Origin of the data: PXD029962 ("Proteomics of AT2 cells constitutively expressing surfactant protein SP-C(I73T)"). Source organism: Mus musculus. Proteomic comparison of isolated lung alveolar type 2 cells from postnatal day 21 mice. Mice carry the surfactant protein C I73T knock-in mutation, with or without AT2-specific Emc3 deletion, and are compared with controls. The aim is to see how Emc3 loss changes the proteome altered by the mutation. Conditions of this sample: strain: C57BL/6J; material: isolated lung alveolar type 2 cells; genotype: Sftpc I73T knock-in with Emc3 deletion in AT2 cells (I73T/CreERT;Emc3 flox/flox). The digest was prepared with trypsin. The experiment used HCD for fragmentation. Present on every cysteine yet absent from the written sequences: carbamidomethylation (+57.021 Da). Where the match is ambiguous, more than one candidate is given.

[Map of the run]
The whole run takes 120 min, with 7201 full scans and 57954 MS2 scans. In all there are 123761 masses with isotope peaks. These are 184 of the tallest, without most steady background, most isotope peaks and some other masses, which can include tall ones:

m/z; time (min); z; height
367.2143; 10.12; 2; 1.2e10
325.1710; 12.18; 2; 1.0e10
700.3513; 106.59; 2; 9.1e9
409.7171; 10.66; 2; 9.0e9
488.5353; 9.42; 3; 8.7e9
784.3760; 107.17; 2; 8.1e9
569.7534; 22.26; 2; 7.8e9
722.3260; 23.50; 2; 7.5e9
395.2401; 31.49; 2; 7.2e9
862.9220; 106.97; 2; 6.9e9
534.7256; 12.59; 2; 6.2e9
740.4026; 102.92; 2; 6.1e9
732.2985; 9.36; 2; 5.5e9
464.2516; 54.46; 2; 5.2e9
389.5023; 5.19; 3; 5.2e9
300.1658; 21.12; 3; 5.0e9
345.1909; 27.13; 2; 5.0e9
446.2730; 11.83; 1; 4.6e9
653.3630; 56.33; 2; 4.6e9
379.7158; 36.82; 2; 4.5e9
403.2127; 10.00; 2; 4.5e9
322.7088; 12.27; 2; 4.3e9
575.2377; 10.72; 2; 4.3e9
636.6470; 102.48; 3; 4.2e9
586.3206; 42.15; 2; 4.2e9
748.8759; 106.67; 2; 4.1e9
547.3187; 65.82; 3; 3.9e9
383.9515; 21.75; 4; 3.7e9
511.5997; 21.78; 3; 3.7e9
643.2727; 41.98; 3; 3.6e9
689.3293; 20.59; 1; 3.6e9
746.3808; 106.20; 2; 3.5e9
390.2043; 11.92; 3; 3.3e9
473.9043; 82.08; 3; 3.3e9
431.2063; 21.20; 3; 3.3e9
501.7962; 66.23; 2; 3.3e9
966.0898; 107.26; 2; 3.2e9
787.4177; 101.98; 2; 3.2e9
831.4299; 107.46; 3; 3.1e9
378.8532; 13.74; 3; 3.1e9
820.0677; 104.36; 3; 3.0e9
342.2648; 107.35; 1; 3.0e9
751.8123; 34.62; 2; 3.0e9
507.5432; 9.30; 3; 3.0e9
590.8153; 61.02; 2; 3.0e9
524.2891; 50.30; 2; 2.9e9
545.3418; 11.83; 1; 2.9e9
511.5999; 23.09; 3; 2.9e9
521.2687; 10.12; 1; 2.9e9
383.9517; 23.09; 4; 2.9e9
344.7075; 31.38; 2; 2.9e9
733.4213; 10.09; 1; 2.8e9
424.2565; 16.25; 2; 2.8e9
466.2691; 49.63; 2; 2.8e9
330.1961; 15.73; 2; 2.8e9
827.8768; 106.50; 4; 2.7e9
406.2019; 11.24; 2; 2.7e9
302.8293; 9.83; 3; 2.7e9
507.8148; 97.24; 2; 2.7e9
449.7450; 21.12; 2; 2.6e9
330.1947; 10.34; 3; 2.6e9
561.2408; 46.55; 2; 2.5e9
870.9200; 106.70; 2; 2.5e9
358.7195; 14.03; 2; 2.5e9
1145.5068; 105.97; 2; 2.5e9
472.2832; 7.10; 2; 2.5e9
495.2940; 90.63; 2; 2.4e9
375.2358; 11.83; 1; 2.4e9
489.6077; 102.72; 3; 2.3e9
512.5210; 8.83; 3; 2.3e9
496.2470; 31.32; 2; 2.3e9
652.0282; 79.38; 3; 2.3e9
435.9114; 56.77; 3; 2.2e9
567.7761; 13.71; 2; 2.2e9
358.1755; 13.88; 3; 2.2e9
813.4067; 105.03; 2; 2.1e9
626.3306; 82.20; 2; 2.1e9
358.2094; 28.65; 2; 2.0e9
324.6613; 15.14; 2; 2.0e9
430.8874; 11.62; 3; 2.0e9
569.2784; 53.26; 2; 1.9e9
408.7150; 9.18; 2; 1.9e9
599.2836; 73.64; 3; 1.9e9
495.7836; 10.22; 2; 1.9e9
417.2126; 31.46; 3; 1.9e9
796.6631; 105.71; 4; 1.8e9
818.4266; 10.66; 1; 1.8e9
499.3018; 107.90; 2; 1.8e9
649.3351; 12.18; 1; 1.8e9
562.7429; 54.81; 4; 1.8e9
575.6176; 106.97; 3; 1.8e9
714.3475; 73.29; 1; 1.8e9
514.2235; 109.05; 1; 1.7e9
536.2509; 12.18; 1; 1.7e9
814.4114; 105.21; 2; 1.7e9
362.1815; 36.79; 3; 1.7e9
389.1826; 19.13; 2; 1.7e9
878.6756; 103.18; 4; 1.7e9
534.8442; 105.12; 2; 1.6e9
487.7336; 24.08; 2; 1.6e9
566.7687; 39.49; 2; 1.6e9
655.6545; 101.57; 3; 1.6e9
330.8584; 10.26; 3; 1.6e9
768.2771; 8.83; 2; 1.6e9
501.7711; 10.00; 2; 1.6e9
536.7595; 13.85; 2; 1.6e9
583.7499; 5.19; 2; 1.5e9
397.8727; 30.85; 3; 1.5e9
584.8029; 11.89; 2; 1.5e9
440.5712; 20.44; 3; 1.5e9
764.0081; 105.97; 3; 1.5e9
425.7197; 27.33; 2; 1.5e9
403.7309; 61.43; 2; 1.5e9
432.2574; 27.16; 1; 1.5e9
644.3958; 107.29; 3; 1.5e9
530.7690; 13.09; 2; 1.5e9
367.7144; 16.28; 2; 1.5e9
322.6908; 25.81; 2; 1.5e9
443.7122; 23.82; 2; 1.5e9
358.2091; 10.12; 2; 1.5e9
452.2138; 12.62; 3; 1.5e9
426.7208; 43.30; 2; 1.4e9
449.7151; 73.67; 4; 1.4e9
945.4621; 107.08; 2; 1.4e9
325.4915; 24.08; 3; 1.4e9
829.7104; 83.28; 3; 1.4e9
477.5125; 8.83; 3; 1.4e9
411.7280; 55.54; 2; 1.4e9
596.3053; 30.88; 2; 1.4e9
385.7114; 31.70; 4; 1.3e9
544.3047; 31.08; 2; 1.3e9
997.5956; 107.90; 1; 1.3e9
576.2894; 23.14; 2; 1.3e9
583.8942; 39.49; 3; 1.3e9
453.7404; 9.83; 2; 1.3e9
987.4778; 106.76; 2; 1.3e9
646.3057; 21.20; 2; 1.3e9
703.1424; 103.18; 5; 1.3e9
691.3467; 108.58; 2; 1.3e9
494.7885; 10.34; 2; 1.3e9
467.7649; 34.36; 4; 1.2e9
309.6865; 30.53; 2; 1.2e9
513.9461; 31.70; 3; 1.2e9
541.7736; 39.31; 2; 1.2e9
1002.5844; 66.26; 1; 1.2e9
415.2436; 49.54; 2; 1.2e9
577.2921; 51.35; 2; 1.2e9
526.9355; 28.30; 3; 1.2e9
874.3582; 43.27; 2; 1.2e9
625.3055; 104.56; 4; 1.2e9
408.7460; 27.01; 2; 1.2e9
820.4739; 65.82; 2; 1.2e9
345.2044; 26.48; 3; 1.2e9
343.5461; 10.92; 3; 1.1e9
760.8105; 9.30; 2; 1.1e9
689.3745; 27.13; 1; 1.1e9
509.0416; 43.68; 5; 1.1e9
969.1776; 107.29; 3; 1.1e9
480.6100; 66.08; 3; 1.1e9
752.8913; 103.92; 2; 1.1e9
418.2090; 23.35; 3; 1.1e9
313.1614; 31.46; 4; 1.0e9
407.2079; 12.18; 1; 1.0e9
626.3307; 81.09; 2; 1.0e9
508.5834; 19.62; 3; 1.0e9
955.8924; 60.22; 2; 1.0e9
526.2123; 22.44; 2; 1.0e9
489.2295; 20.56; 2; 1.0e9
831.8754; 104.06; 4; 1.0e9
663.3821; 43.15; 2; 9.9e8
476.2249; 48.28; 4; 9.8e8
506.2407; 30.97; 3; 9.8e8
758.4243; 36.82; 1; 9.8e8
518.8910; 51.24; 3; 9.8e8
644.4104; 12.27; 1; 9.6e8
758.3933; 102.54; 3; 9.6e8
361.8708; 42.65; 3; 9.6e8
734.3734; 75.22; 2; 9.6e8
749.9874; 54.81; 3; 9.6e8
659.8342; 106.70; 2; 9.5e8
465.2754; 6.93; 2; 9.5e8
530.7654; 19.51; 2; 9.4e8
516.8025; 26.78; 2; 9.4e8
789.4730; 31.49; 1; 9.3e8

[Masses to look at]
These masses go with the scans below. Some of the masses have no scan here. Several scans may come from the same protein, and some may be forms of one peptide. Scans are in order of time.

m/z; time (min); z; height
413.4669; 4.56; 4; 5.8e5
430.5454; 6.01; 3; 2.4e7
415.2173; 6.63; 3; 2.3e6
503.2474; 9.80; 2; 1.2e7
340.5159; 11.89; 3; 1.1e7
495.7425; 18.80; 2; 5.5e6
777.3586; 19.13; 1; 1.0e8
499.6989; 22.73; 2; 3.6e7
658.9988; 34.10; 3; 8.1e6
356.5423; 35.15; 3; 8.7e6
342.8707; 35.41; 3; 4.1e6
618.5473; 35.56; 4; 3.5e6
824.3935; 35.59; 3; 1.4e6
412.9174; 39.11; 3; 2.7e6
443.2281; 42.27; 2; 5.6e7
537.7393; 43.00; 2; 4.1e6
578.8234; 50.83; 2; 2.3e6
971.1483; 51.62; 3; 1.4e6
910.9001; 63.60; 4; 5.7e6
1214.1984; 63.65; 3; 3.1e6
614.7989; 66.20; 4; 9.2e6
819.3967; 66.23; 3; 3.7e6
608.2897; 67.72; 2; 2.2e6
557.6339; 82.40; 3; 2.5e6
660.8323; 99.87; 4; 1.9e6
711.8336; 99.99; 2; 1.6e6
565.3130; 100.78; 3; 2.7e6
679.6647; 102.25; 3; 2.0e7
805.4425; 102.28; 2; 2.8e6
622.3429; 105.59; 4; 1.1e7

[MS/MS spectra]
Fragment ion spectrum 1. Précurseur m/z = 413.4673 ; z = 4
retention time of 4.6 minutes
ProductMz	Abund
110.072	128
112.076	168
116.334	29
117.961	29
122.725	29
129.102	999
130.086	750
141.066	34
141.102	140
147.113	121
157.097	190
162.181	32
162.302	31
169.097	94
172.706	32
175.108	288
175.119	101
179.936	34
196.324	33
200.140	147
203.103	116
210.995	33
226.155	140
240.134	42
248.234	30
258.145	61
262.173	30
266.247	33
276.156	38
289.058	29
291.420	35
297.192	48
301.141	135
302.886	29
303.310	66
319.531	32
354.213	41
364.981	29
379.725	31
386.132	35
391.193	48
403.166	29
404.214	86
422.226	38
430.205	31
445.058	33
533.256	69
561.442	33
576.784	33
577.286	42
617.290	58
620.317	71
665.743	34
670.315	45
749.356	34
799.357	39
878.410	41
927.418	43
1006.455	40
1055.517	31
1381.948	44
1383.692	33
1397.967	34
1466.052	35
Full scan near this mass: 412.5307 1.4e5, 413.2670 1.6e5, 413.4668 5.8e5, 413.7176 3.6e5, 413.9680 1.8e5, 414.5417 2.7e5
Fragment matches: H immonium = 110.072; y1-H2O = 129.102; y1-NH3 = 130.086; y1 = 147.113; a2 = 175.108; b2 = 203.103; y2-H2O = 258.145; y2 = 276.156; int(PAK) = 297.192; int(PKQ) = 354.213; y4 = 404.214; y5 = 533.256; y10 2+ = 576.784; y10 2+ 13C = 577.286; int(PKQEH) = 620.317; y6 = 670.315; int(PKQEHE) = 749.356; y7 = 799.357; y8 = 927.418; y9 = 1055.517
Best candidate: TTPAKPKQEHEGAEK (confidence 0.99)
From: Cytospin-B (Specc1, Q5SXY1)

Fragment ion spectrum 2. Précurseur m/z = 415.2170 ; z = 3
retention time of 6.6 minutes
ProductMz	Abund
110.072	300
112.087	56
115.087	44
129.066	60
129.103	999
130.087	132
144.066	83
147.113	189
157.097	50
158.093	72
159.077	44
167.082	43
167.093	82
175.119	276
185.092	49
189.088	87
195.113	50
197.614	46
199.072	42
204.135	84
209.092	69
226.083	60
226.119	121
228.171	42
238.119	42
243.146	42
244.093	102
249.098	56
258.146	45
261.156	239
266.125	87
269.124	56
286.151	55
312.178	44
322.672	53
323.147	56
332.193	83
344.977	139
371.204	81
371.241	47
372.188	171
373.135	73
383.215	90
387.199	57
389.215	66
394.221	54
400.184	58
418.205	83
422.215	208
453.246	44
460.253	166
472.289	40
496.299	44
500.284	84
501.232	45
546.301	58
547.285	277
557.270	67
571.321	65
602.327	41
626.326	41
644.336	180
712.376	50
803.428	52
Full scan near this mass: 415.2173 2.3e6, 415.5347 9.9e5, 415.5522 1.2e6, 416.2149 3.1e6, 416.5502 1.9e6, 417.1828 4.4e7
Fragment matches: y1-H2O = 129.103; y1-NH3 = 130.087; y1 = 147.113; y4 2+ = 195.113; y2 = 204.135; b2 = 228.171; y3-H2O = 243.146; y3 = 261.156; y7 2+ = 322.672; y4-H2O = 371.204; y4-NH3 = 372.188; int(NEE) = 373.135; y4 = 389.215; b4-H2O = 453.246; y5 = 460.253; int(KNEE) = 501.232; y6 = 547.285; y7-H2O = 626.326; y7 = 644.336
Best candidate: VKNEEPSAQGGK (confidence 0.99)
From: Cytospin-B (Specc1, Q5SXY1)
Likely also present: RITEAEKNER (3+, m/z 415.89): y1 = 175.119; b3 = 371.241; y3 = 418.205; b4 = 500.284; y4 = 546.301; b5 = 571.321

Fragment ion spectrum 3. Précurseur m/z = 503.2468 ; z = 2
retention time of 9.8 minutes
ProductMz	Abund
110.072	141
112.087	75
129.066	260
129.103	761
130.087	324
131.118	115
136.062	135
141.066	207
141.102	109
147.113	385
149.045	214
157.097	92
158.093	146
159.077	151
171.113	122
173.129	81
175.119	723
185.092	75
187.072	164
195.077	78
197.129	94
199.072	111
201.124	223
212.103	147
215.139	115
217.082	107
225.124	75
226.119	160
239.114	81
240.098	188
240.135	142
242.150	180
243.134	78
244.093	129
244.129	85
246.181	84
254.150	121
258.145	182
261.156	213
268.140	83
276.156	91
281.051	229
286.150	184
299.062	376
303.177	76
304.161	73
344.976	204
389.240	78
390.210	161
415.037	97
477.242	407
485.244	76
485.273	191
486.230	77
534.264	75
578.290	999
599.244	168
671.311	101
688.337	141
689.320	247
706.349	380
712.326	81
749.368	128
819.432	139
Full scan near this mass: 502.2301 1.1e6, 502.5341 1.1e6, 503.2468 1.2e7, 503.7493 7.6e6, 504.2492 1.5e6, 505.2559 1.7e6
Fragment matches: y1-H2O = 129.103; y1-NH3 = 130.087; y1 = 147.113; b2-H2O = 239.114; b2-NH3 = 240.098; y2-H2O = 258.145; y2 = 276.156; y3 = 389.240; b6-H2O = 599.244; b7-H2O = 712.326; y7 = 749.368
Best candidate: QQSGSELEK (confidence 0.90)
From: Epidermal growth factor receptor kinase substrate 8-like protein 2 (Eps8l2, Q99K30)

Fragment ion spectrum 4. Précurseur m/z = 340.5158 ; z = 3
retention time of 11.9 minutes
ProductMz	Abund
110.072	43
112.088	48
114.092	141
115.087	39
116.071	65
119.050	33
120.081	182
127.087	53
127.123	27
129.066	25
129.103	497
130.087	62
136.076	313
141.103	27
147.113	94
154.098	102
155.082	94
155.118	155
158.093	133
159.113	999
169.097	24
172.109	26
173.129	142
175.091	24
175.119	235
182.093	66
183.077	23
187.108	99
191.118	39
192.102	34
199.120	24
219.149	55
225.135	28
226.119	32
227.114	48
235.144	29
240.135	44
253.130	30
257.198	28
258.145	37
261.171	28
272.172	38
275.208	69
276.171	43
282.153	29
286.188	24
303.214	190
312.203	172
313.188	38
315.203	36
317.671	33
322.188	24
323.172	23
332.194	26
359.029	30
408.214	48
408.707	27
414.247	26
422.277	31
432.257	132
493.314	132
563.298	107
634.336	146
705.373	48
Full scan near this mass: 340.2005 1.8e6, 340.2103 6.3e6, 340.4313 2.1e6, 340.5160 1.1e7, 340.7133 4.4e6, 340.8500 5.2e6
Fragment matches: R-NH3 immonium = 112.088; y1-NH3 = 158.093; a2 = 159.113; b2-H2O = 169.097; y1 = 175.119; b2 = 187.108; int(EK-H2O) = 240.135; int(EK) = 258.145; y4 2+ = 282.153; y2-NH3 = 286.188; y2 = 303.214; y5 2+ = 317.671; y7-H2O 2+ = 408.214; y7-NH3 2+ = 408.707; y3-H2O = 414.247; y3 = 432.257; y4 = 563.298; y5 = 634.336; y6 = 705.373
Best candidate: SVQAAMEKR (confidence 0.99)
From: Delta(3,5)-Delta(2,4)-dienoyl-CoA isomerase, mitochondrial (Ech1, O35459)

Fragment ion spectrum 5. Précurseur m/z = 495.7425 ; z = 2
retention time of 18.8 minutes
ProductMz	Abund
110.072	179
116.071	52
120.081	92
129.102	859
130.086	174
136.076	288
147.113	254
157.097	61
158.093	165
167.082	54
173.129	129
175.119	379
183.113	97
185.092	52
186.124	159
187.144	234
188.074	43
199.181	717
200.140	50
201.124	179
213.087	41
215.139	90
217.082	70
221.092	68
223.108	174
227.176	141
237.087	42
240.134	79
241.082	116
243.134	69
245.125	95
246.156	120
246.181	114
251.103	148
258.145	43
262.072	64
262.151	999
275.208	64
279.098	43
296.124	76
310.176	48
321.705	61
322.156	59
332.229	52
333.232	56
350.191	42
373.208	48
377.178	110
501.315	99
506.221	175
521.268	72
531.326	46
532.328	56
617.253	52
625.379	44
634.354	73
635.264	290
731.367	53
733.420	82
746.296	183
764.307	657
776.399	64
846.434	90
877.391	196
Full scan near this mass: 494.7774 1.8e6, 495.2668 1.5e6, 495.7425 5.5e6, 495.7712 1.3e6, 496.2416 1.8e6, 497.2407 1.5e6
Fragment matches: y1-NH3 = 158.093; y1 = 175.119; a2 = 199.181; int(LE-CO) = 215.139; b2 = 227.176; int(LE) = 243.134; y2-NH3 = 245.125; y2 = 262.151; y3 = 377.178; y4 = 506.221; y5-H2O = 617.253; y5 = 635.264; y6-H2O = 746.296; y6 = 764.307; y7 = 877.391
Best candidate: LLEEEDSR (confidence 0.99)
From: Coiled-coil domain-containing protein 124 (Ccdc124, Q9D8X2)

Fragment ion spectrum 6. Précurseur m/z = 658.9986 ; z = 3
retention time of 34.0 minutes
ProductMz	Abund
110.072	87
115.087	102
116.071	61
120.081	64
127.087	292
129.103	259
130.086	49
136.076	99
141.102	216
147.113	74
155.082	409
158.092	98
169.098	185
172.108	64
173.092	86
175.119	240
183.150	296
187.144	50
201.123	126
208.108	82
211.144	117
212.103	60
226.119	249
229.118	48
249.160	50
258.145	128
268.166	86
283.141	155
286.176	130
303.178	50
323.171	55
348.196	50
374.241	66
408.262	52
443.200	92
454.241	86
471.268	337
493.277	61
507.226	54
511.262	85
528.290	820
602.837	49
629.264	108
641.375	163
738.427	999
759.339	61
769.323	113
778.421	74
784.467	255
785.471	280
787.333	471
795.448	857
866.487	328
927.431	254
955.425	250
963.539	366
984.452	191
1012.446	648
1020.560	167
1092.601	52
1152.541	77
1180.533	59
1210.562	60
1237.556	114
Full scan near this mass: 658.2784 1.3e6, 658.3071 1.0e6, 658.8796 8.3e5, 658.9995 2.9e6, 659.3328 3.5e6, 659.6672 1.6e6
Fragment matches: int(GP-CO) = 127.087; int(PA-CO) = 141.102; int(GP) = 155.082; y1-NH3 = 158.092; int(PA) = 169.098; y1 = 175.119; int(PI-CO) = 183.150; int(PI) = 211.144; int(GPA) = 226.119; int(GPI) = 268.166; int(GPAG) = 283.141; y3 = 303.178; int(PAGP) = 323.171; b4 = 443.200; y5-NH3 = 454.241; y5 = 471.268; int(PAGPIG) = 493.277; y6-NH3 = 511.262; y6 = 528.290; b6 = 629.264; y7 = 641.375; y8 = 738.427; a8 = 759.339; b8-H2O = 769.323; y9-NH3 = 778.421; b8 = 787.333; y9 = 795.448; y10 = 866.487; a10 = 927.431; b10 = 955.425; y11 = 963.539; a11 = 984.452; b11 = 1012.446; y12 = 1020.560; a13 = 1152.541; b13 = 1180.533; b14 = 1237.556
Best candidate: NGDRGETGPAGPAGPIGPAGAR (confidence 0.99)
From: Collagen alpha-1(I) chain (Col1a1, P11087)

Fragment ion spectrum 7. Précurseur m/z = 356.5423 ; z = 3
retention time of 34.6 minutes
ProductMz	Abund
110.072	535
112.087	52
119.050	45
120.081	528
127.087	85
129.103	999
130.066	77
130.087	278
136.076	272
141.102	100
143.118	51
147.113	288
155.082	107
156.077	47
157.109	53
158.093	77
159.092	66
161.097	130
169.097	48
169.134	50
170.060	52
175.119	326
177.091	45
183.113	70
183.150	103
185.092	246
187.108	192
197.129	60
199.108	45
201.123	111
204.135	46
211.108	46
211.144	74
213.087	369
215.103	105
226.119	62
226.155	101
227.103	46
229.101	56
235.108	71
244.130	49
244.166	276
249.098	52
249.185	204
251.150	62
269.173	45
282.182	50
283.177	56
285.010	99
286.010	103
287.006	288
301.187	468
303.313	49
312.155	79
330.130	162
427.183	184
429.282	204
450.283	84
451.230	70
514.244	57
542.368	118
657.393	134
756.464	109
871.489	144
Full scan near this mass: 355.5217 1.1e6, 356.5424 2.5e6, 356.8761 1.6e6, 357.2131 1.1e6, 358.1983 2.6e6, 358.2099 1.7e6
Fragment matches: y1-H2O = 129.103; y1-NH3 = 130.087; y1 = 147.113; a2 = 169.134; b2 = 197.129; y2-H2O = 226.155; y2 = 244.166; y3-H2O = 283.177; y3 = 301.187; b3 = 312.155; int(DVD) = 330.130; int(PDVD) = 427.183; y4 = 429.282; y5 = 542.368; y6 = 657.393; y7 = 756.464; y8 = 871.489
Best candidate: VPDVDIKGPK (confidence 0.99)
From: AHNAK nucleoprotein (Ahnak, E9Q616)

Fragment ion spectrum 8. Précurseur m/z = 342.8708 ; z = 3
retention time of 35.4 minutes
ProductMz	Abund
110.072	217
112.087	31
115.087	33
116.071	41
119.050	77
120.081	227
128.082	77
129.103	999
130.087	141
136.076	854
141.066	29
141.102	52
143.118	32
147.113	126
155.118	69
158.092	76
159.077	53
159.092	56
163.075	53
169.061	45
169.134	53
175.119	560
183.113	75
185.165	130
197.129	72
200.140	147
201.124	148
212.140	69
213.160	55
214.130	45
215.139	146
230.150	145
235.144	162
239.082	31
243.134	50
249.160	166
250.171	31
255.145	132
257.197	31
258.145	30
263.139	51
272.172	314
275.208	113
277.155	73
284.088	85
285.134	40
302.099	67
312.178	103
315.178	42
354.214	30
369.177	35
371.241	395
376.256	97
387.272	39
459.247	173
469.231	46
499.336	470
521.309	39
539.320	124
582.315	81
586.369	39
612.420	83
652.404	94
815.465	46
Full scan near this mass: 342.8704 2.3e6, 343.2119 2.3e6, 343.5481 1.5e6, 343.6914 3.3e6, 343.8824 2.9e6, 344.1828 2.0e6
Fragment matches: R-NH3 immonium = 112.087; y1-NH3 = 158.092; y1 = 175.119; a2 = 215.139; b2 = 243.134; y4 2+ = 250.171; y2-NH3 = 255.145; y2 = 272.172; int(EGD-H2O) = 284.088; int(EGD) = 302.099; y3-NH3 = 354.214; y3 = 371.241; y4 = 499.336; y5 = 612.420
Best candidate: LEGDIKVPR (confidence 0.99)
From: AHNAK nucleoprotein (Ahnak, E9Q616)

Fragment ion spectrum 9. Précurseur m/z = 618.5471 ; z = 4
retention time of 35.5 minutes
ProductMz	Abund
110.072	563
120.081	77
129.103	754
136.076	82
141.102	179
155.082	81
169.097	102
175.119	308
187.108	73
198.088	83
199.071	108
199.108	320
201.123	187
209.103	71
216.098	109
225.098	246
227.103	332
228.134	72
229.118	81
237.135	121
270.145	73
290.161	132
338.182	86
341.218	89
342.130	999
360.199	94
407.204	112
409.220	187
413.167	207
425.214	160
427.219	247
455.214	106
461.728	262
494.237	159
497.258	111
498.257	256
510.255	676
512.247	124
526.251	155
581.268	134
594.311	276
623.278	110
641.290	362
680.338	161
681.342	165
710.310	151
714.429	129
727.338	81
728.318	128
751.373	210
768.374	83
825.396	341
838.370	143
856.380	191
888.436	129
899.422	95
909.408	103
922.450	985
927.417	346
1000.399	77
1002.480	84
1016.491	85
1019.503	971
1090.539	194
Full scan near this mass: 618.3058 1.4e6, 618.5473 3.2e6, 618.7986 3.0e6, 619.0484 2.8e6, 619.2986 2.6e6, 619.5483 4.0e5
Fragment matches: H immonium = 110.072; int(AP-CO) = 141.102; int(PG) = 155.082; int(AP) = 169.097; y1 = 175.119; int(SQ-H2O) = 198.088; int(PE-CO) = 199.108; int(SL) = 201.123; int(HA) = 209.103; int(SQ) = 216.098; b2 = 225.098; int(PE) = 227.103; int(DI) = 229.118; b3 = 338.182; int(PED) = 342.130; y3 = 360.199; b4-H2O = 407.204; int(APED) = 413.167; b4 = 425.214; int(PEDI) = 455.214; y9 2+ = 461.728; b5-H2O = 494.237; y4 = 497.258; y10 2+ = 510.255; b5 = 512.247; int(PEDIA) = 526.251; y5 = 594.311; b6-H2O = 623.278; b6 = 641.290; y6 = 681.342; b7-H2O = 710.310; b7 = 728.318; y7 = 768.374; y8 = 825.396; b8-H2O = 838.370; b8 = 856.380; a9 = 899.422; b9-H2O = 909.408; y9 = 922.450; b9 = 927.417; y10-NH3 = 1002.480; y10 = 1019.503; y11 = 1090.539
Best candidate: HSLSSESQAPEDIAPPGSSPHANR (confidence 0.99)
From: Epidermal growth factor receptor kinase substrate 8-like protein 2 (Eps8l2, Q99K30)

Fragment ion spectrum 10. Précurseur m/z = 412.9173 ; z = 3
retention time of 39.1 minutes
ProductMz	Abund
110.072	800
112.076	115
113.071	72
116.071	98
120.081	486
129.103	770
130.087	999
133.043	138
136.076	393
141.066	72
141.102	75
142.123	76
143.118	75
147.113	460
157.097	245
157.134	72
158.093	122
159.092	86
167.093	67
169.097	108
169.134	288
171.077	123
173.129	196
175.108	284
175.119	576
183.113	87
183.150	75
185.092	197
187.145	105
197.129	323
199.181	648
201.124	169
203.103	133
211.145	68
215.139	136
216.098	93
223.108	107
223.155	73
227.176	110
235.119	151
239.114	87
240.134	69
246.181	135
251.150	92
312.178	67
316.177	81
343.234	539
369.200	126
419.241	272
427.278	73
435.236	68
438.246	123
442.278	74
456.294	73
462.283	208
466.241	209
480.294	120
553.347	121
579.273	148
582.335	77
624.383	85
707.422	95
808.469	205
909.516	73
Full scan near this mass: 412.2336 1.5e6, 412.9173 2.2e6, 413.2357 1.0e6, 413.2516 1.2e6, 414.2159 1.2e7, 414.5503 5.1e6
Fragment matches: H immonium = 110.072; y1-H2O = 129.103; y1-NH3 = 130.087; y1 = 147.113; a2 = 199.181; b2 = 227.176; y2 = 246.181; y3 = 343.234; y4-H2O = 462.283; int(TNLH) = 466.241; y4 = 480.294; y6 = 707.422; y7 = 808.469; y8 = 909.516
Best candidate: IITTTNLHPVK (confidence 0.99)
From: Ankyrin repeat and MYND domain-containing protein 2 (Ankmy2, Q3TPE9)

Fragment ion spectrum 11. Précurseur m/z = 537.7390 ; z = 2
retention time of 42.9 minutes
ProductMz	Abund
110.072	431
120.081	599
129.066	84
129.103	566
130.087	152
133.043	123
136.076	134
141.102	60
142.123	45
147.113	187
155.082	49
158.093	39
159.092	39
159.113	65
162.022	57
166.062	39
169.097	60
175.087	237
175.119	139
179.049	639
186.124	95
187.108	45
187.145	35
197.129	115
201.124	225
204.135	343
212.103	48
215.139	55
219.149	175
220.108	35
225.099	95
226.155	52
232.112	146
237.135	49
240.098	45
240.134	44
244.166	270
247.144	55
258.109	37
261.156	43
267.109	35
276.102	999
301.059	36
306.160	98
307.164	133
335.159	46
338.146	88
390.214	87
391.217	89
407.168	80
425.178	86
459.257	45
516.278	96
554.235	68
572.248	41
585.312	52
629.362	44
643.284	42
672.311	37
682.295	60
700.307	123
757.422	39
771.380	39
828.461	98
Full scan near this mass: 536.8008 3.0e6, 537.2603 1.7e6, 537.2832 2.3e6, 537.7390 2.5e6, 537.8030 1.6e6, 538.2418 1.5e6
Fragment matches: H immonium = 110.072; F immonium = 120.081; C(cam) immonium = 133.043; y1 = 179.049; y2 = 276.102; b3 = 338.146; b4-H2O = 407.168; b4 = 425.178; b5-H2O = 554.235; b5 = 572.248; b6 = 643.284; a7 = 672.311; b7-H2O = 682.295; b7 = 700.307
Best candidate: AEHSFAGVPC (confidence 0.99)
From: Galactokinase (Galk1, Q9R0N0)

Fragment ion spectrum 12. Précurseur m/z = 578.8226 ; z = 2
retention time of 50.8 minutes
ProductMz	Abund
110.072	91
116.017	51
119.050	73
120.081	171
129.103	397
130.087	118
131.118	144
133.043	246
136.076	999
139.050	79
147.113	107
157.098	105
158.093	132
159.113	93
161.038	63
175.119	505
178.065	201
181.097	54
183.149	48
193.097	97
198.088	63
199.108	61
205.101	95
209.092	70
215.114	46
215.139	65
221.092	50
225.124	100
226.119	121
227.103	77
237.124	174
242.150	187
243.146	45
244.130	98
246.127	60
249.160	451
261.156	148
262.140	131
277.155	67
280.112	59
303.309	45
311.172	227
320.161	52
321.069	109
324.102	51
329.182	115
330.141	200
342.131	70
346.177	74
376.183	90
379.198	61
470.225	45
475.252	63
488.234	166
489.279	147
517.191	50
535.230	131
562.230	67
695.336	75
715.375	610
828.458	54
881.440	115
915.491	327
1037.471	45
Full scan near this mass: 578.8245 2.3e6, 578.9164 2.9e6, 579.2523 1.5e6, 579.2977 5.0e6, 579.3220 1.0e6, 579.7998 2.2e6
Fragment matches: y1-NH3 = 158.093; y1 = 175.119; y2-NH3 = 215.114; b2-NH3 = 225.124; b2 = 242.150; b3-H2O = 311.172; b3 = 329.182; y5 = 489.279; y7 = 715.375; y8 = 828.458; y9 = 915.491
Best candidate: LQSLPEGSLGR (confidence 0.99)
From: Ubiquinone biosynthesis protein COQ4 homolog, mitochondrial (Coq4, Q8BGB8)
Likely also present: YISVGYVDNK (2+, m/z 579.30): y1 = 147.113; y2 = 261.156; b2 = 277.155; y3 = 376.183; y4 = 475.252; y6 = 695.336; y8 = 881.440

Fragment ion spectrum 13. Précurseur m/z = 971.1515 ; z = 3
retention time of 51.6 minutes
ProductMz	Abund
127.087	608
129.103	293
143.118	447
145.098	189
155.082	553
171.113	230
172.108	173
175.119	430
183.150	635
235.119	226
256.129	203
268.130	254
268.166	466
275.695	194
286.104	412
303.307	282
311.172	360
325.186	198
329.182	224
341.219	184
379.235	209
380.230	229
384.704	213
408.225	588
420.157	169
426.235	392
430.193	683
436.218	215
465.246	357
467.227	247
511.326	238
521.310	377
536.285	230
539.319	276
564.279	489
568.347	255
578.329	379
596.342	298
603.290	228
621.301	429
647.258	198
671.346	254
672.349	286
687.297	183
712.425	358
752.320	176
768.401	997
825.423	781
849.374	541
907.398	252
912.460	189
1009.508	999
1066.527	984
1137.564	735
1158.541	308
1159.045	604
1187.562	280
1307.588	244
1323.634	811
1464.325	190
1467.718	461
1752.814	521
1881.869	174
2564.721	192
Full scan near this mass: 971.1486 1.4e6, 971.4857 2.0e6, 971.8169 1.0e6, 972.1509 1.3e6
Fragment matches: int(GP-CO) = 127.087; a2 = 143.118; int(GP) = 155.082; b2 = 171.113; y1 = 175.119; int(TGP) = 256.129; int(P(+15.99)GP) = 268.130; int(GPI) = 268.166; int(P(+15.99)GD) = 286.104; b4-H2O = 311.172; int(GPIG) = 325.186; b4 = 329.182; y8 2+ = 384.704; b5-H2O = 408.225; b5 = 426.235; int(DKGE) = 430.193; int(P(+15.99)GPAGA) = 467.227; a6 = 511.326; b6-H2O = 521.310; b6 = 539.319; a7 = 568.347; b7-H2O = 578.329; b7 = 596.342; y7 = 671.346; y8 = 768.401; y9 = 825.423; y10 = 912.460; y11 = 1009.508; y12 = 1066.527; y13 = 1137.564; y26 2+ = 1158.541; y26 2+ 13C = 1159.045; y15 = 1323.634
Best candidate: GLTGPIGP(+15.99)P(+15.99)GPAGAP(+15.99)GDKGEAGPSGPP(+15.99)GPTGAR (confidence 0.15); or GLTGPIGPP(+15.99)GP(+15.99)AGAP(+15.99)GDKGEAGPSGPP(+15.99)GPTGAR (confidence 0.15)
From: Collagen alpha-1(I) chain (Col1a1, P11087), if the peptide is right

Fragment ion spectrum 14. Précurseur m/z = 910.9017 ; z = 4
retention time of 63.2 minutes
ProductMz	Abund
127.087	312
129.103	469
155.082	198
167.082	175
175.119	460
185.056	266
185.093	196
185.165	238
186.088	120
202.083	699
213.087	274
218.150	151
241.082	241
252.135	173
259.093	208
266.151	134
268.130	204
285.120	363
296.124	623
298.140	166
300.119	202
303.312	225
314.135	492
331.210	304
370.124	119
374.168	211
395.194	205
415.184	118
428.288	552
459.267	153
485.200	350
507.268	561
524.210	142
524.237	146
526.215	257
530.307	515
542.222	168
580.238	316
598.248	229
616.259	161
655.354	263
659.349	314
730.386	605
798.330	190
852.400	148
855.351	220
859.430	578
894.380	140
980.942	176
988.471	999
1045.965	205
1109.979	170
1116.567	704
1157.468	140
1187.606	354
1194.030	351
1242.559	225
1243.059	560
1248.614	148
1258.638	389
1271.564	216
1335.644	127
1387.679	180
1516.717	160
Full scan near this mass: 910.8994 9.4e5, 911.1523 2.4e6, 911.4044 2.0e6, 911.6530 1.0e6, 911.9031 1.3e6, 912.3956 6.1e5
Fragment matches: int(GP-CO) = 127.087; int(GP) = 155.082; int(PS-H2O) = 167.082; y1 = 175.119; b2-NH3 = 185.056; int(PS) = 185.093; int(GQ) = 186.088; b2 = 202.083; int(PD) = 213.087; int(EE-H2O) = 241.082; int(GPP) = 252.135; int(EE) = 259.093; int(PPA) = 266.151; b3-H2O = 285.120; int(PSE-H2O) = 296.124; int(PAE) = 298.140; int(PDS) = 300.119; int(PSE) = 314.135; y3 = 331.210; int(PPAE) = 395.194; int(TPSE) = 415.184; y4 = 459.267; int(PDSGQ) = 485.200; int(PPAEE) = 524.237; int(PSEPD) = 526.215; y5 = 530.307; int(PDSGQG) = 542.222; b6-H2O = 598.248; b6 = 616.259; y6 = 659.349; y7 = 730.386; y8 = 859.430; y18 2+ = 980.942; y9 = 988.471; y20 2+ = 1109.979; y10 = 1116.567; b12 = 1157.468; y11 = 1187.606; y22 2+ = 1194.030; y23 2+ = 1242.559; y23 2+ 13C = 1243.059; y12 = 1258.638; y13 = 1387.679; y14 = 1516.717
Best candidate: NSTPSEPDSGQGPPAEEEEGEEEAAKEEAEAQGVR (confidence 0.99)
From: Hepatoma-derived growth factor (Hdgf, P51859)

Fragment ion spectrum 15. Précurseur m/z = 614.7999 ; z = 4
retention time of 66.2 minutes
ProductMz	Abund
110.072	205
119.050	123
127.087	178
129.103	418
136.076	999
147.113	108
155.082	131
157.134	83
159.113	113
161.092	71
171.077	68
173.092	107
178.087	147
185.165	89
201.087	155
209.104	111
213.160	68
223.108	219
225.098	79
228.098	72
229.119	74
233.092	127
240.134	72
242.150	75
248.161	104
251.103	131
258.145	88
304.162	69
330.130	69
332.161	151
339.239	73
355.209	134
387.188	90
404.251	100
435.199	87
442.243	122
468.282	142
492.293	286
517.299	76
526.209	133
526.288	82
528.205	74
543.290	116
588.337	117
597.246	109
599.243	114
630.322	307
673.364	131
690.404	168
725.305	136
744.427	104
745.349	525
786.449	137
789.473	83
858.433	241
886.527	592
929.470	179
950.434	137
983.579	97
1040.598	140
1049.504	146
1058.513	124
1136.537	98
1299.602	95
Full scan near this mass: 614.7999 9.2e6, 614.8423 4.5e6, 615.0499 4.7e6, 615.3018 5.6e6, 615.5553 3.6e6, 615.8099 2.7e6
Fragment matches: H immonium = 110.072; y1-H2O = 129.103; Y immonium = 136.076; y1 = 147.113; a2 = 223.108; b2-H2O = 233.092; b2 = 251.103; b3-H2O = 332.161; y3 = 355.209; int(ALDS) = 387.188; y4 = 442.243; y5 = 543.290; y6 = 630.322; y7 = 745.349; y8 = 858.433; y9 = 929.470; y10 = 1058.513; b12 = 1299.602
Best candidate: YSVLQQHAEADGVEALDSTSHAK (confidence 0.99)
From: Sortilin (Sort1, Q6PHU5)

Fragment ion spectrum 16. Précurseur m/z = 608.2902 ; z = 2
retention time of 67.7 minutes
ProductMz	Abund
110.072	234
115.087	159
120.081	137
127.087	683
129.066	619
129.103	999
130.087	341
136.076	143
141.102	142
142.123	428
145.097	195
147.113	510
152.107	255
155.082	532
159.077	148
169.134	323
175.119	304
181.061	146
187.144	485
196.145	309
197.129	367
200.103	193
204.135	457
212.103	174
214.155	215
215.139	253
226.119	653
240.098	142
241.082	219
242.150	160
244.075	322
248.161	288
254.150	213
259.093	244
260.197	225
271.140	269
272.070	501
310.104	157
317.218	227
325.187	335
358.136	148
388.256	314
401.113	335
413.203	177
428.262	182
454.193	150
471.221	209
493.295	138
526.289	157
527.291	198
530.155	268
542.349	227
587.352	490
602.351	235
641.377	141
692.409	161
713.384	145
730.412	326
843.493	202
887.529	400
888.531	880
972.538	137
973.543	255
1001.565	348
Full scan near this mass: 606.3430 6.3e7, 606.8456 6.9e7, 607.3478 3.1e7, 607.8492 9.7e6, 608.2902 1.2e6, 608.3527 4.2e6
Fragment matches: y1-H2O = 129.103; y1-NH3 = 130.087; y1 = 147.113; y2 = 204.135; a2 = 244.075; b2 = 272.070; y3 = 317.218; y4 = 388.256; b3 = 401.113; b4 = 530.155; y6 = 587.352
Best candidate: (-17.03)-QCEEVAQALGK (confidence 0.99)
From: Galactokinase (Galk1, Q9R0N0)

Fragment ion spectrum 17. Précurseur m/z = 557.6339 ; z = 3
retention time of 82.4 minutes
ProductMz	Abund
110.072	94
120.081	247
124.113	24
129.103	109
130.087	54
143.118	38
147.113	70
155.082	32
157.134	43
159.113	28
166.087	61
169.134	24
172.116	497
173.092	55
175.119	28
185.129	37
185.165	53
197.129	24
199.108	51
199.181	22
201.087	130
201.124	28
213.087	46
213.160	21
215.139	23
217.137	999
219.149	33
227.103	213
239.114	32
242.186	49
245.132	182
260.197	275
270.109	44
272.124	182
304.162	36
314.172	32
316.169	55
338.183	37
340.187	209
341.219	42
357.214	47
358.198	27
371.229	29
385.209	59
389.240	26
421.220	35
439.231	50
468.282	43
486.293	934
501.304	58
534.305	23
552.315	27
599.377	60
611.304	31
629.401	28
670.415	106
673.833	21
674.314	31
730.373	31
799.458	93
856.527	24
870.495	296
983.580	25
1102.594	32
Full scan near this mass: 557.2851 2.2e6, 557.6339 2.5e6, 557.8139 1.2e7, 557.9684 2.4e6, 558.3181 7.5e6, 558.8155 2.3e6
Fragment matches: y1-H2O = 129.103; y1-NH3 = 130.087; y1 = 147.113; a2 = 159.113; y2-H2O = 242.186; y2 = 260.197; y5 = 501.304; y6 = 629.401; y8 = 856.527; y10 = 1102.594
Best candidate: VSGPDLDMNLKGPSLK (confidence 0.90)
From: AHNAK nucleoprotein (Ahnak, E9Q616)
Likely also present: MIAEAIPELK (2+, m/z 557.81): b2 = 245.132; b3 = 316.169; y3 = 389.240; y4 = 486.293; y5 = 599.377; y6 = 670.415; y7 = 799.458; y8 = 870.495; y9 = 983.580

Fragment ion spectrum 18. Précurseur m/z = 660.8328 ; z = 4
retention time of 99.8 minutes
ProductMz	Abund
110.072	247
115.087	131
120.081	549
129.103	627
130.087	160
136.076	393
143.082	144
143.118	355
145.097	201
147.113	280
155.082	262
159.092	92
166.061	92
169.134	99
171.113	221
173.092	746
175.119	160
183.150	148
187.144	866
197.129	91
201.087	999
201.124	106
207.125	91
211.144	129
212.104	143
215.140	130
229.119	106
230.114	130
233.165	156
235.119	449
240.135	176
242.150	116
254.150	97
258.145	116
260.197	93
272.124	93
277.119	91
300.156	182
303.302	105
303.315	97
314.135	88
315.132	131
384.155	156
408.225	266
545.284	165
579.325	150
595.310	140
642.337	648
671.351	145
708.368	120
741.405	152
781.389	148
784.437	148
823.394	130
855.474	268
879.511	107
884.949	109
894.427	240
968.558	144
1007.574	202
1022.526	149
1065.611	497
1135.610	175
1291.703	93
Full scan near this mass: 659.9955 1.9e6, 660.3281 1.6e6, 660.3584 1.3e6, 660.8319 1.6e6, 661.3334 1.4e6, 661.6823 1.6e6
Fragment matches: H immonium = 110.072; F immonium = 120.081; y1-H2O = 129.103; y1-NH3 = 130.087; y1 = 147.113; a2 = 173.092; b2 = 201.087; int(VAA) = 242.150; int(AAE) = 272.124; b3 = 300.156; y3 = 408.225; y4 = 545.284; y5 = 642.337; y6 = 741.405
Best candidate: AEVAAEFLNDRVPNCNVVPHFNK (confidence 0.90)
From: NEDD8-activating enzyme E1 catalytic subunit (Uba3, Q8C878)
Likely also present: TIAQDYGVLKADEGISFR (3+, m/z 661.68): y1 = 175.119; b2 = 215.140; y5 = 579.325; y6 = 708.368; y7 = 823.394; y9 = 1022.526; y10 = 1135.610; y12 = 1291.703

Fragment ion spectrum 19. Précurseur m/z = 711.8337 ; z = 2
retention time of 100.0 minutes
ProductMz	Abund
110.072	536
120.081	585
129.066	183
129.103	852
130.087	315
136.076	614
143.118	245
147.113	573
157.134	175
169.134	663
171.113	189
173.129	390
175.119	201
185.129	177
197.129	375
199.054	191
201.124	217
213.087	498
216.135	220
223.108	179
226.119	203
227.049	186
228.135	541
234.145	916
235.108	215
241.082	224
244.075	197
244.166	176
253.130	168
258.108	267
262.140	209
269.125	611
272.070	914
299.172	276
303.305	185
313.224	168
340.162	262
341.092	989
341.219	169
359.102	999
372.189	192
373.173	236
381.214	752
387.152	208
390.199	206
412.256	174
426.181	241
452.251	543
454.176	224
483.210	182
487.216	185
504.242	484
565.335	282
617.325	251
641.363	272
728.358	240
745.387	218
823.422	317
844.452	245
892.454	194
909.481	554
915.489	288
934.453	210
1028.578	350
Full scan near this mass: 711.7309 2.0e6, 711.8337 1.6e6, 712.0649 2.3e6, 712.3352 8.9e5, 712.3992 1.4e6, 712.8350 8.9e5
Fragment matches: F immonium = 120.081; y1-H2O = 129.103; y1-NH3 = 130.087; y1 = 147.113; y2-H2O = 216.135; y2 = 234.145; a2 = 244.075; b2 = 272.070; b3-H2O = 341.092; b3 = 359.102; y3 = 381.214; int(QEE) = 387.152; y4 = 452.251; b4-H2O = 454.176; y5 = 565.335; y7 = 823.422; y8-NH3 = 934.453
Best candidate: CQ(-17.03)SLQEELAFSK (confidence 0.75)
From: Lamin-B2 (Lmnb2, P21619), if the peptide is right

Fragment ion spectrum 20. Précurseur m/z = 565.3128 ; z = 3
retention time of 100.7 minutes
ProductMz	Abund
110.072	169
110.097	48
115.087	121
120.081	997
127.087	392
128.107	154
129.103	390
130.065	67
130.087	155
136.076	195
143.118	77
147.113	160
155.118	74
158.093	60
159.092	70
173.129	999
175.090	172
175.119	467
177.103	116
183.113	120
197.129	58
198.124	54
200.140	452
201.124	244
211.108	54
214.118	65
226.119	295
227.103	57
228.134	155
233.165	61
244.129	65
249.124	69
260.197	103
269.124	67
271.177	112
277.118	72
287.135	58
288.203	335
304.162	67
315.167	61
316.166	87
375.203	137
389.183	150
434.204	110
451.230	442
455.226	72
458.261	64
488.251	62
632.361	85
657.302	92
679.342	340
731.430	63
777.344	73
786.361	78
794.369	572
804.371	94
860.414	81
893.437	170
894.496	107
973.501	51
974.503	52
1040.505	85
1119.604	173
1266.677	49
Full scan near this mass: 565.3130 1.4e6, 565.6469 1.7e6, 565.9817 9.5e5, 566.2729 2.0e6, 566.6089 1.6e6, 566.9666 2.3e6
Fragment matches: F immonium = 120.081; y1-H2O = 129.103; y1-NH3 = 130.087; Y immonium = 136.076; y1 = 147.113; a2 = 173.129; b2-H2O = 183.113; b2 = 201.124; y2 = 260.197; b3 = 315.167; int(NLF) = 375.203; int(PQY) = 389.183; int(PQYV) = 488.251; y5 = 632.361; y6 = 731.430; y7 = 894.496; y9 = 1119.604; y10 = 1266.677
Best candidate: TVNLFPQYVKDEIK (confidence 0.99)
From: Secernin-3 (Scrn3, Q3TMH2)

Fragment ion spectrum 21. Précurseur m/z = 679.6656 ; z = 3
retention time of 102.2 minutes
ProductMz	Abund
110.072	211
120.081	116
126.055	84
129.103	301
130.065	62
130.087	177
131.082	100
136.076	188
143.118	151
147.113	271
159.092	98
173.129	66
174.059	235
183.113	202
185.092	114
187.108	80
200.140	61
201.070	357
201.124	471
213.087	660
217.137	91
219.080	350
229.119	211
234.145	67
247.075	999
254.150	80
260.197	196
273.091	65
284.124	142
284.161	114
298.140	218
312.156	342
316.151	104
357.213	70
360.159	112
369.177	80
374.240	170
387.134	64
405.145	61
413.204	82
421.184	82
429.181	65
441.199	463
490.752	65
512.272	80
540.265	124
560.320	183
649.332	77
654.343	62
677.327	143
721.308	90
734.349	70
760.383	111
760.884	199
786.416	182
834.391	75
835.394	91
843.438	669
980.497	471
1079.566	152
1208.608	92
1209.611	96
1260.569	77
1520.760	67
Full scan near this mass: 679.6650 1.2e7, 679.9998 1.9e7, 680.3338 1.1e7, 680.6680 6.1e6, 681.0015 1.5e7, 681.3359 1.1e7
Fragment matches: H immonium = 110.072; y1-H2O = 129.103; y1-NH3 = 130.087; y1 = 147.113; W immonium = 159.092; int(IS-CO) = 173.129; int(IS-H2O) = 183.113; int(PD-CO) = 185.092; int(IS) = 201.124; int(PD) = 213.087; a2 = 219.080; int(DI) = 229.119; b2 = 247.075; y2 = 260.197; int(APD) = 284.124; int(DIS-H2O) = 298.140; int(PDV) = 312.156; int(DIS) = 316.151; y3-NH3 = 357.213; b3 = 360.159; y3 = 374.240; int(HGPE) = 421.184; b4-H2O = 429.181; int(PDVE) = 441.199; y8 2+ = 490.752; int(PDVEV) = 540.265; y4 = 560.320; y11 2+ = 654.343; int(PDVEVH) = 677.327; y13 2+ = 760.383; y13 2+ 13C = 760.884; y6 = 786.416; y7 = 843.438; y8 = 980.497; y9 = 1079.566; y10 = 1208.608; y10 13C = 1209.611
Best candidate: MDISAPDVEVHGPEWNLK (confidence 0.99)
From: AHNAK nucleoprotein (Ahnak, E9Q616)

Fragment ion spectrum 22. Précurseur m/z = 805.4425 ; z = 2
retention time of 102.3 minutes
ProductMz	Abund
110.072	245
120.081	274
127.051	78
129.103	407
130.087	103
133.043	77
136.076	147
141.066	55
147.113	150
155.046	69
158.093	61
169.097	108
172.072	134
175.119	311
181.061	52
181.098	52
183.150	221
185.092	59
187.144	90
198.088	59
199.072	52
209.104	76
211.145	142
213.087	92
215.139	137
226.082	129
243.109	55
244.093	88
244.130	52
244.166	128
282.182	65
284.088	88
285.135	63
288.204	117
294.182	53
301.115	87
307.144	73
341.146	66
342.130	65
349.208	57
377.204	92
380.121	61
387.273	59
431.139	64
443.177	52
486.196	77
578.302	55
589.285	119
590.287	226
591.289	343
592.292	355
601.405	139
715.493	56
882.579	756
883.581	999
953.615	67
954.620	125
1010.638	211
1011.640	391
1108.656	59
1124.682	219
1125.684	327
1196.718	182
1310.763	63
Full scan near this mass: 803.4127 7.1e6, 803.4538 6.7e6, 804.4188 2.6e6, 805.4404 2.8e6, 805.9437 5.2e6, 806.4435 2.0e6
Fragment matches: b2-NH3 = 155.046; y1-NH3 = 158.093; b2 = 172.072; y1 = 175.119; int(ANG) = 243.109; int(PAI) = 282.182; b3-NH3 = 284.088; b3 = 301.115; y3 = 387.273; b5 = 486.196; y5 = 601.405; y8 = 882.579; y9 = 953.615; y10 = 1010.638; y11 = 1124.682
Best candidate: GNENANGAPAITLLVR (confidence 0.99)
From: FACT complex subunit SPT16 (Supt16h, Q920B9)

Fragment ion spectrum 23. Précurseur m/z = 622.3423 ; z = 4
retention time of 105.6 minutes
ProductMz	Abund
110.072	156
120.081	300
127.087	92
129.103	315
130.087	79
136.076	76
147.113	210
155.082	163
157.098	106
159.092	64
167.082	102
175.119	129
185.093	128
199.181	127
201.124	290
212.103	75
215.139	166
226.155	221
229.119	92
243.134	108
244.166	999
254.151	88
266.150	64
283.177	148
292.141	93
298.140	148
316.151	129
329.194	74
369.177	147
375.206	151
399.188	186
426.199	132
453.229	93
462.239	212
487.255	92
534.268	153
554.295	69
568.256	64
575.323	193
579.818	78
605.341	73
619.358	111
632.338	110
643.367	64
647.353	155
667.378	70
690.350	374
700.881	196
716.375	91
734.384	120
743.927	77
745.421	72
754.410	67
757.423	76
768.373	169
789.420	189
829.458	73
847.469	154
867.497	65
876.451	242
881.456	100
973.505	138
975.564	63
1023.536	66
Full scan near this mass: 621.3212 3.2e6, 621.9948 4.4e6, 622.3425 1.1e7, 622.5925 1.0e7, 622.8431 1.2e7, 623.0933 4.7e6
Fragment matches: H immonium = 110.072; int(GP-CO) = 127.087; y1-H2O = 129.103; y1-NH3 = 130.087; y1 = 147.113; int(GP) = 155.082; int(GV) = 157.098; int(PS-H2O) = 167.082; int(PS) = 185.093; int(LS) = 201.124; int(GPG) = 212.103; a2 = 215.139; y2-H2O = 226.155; int(DL) = 229.119; b2 = 243.134; y2 = 244.166; int(PGV) = 254.151; int(KGP) = 283.177; int(GPH) = 292.141; int(DLS-H2O) = 298.140; int(DLS) = 316.151; int(PGVD) = 369.177; y3 = 375.206; int(PSVD) = 399.188; y4 = 462.239; y9 2+ = 487.255; b5 = 534.268; y5 = 575.323; a6 = 619.358; b13 2+ = 643.367; b6 = 647.353; y6 = 690.350; b14 2+ = 700.881; b7-H2O = 716.375; b7 = 734.384; b15 2+ = 757.423; y7 = 789.420; b8-H2O = 829.458; b8 = 847.469; y8 = 876.451; y9 = 973.505; b9 = 975.564
Best candidate: LEGPHLSLKGPGVDLPSVDLSMPK (confidence 0.99)
From: AHNAK nucleoprotein (Ahnak, E9Q616)

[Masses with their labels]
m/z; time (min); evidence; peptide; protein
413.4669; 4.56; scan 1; TTPAKPKQEHEGAEK; Specc1
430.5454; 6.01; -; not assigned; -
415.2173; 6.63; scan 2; VKNEEPSAQGGK; Specc1
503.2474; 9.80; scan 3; QQSGSELEK; Eps8l2
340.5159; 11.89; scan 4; SVQAAMEKR; Ech1
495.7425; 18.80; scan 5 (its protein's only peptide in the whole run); LLEEEDSR; Ccdc124 (rests on one peptide)
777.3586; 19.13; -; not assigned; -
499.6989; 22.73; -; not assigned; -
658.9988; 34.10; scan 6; NGDRGETGPAGPAGPIGPAGAR; Col1a1
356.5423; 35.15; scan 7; VPDVDIKGPK; Ahnak
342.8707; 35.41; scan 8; LEGDIKVPR; Ahnak
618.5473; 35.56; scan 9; HSLSSESQAPEDIAPPGSSPHANR; Eps8l2
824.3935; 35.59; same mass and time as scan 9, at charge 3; HSLSSESQAPEDIAPPGSSPHANR; Eps8l2
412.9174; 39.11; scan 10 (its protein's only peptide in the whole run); IITTTNLHPVK; Ankmy2 (rests on one peptide)
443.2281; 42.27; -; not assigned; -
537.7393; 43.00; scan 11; AEHSFAGVPC; Galk1
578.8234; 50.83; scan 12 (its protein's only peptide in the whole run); LQSLPEGSLGR; Coq4 (rests on one peptide)
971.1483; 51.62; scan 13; GLTGPIGP(+15.99)P(+15.99)GPAGAP(+15.99)GDKGEAGPSGPP(+15.99)GPTGAR (only a guess); Col1a1, if the peptide is right
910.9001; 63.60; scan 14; NSTPSEPDSGQGPPAEEEEGEEEAAKEEAEAQGVR; Hdgf
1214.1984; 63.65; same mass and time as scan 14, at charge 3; NSTPSEPDSGQGPPAEEEEGEEEAAKEEAEAQGVR; Hdgf
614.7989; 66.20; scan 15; YSVLQQHAEADGVEALDSTSHAK; Sort1
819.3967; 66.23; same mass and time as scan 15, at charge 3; YSVLQQHAEADGVEALDSTSHAK; Sort1
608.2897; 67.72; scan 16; (-17.03)-QCEEVAQALGK; Galk1
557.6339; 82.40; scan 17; VSGPDLDMNLKGPSLK; Ahnak
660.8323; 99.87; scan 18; AEVAAEFLNDRVPNCNVVPHFNK; Uba3
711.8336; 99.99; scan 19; CQ(-17.03)SLQEELAFSK (uncertain); Lmnb2, if the peptide is right
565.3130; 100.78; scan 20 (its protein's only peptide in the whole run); TVNLFPQYVKDEIK; Scrn3 (rests on one peptide)
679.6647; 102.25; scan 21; MDISAPDVEVHGPEWNLK; Ahnak
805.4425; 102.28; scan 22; GNENANGAPAITLLVR; Supt16h
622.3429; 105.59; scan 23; LEGPHLSLKGPGVDLPSVDLSMPK; Ahnak

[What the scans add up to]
- Scans 1 and 2: 2 peptides of Cytospin-B (Specc1, Q5SXY1). These scans cover residues 148-162 and 450-461 of its 1067 residues.
- Scans 3 and 9: 2 peptides of Epidermal growth factor receptor kinase substrate 8-like protein 2 (Eps8l2, Q99K30). These scans cover residues 465-488 and 694-702 of its 729 residues.
- Scans 7, 8, 17, 21 and 23: 5 peptides of AHNAK nucleoprotein (Ahnak, E9Q616). These scans cover residues 616-633, 1225-1234, 3046-3054 and 5053-5092 of its 5656 residues.
- Scans 11 and 16: 2 peptides of Galactokinase (Galk1, Q9R0N0). These scans cover residues 173-182 and 242-252 of its 392 residues.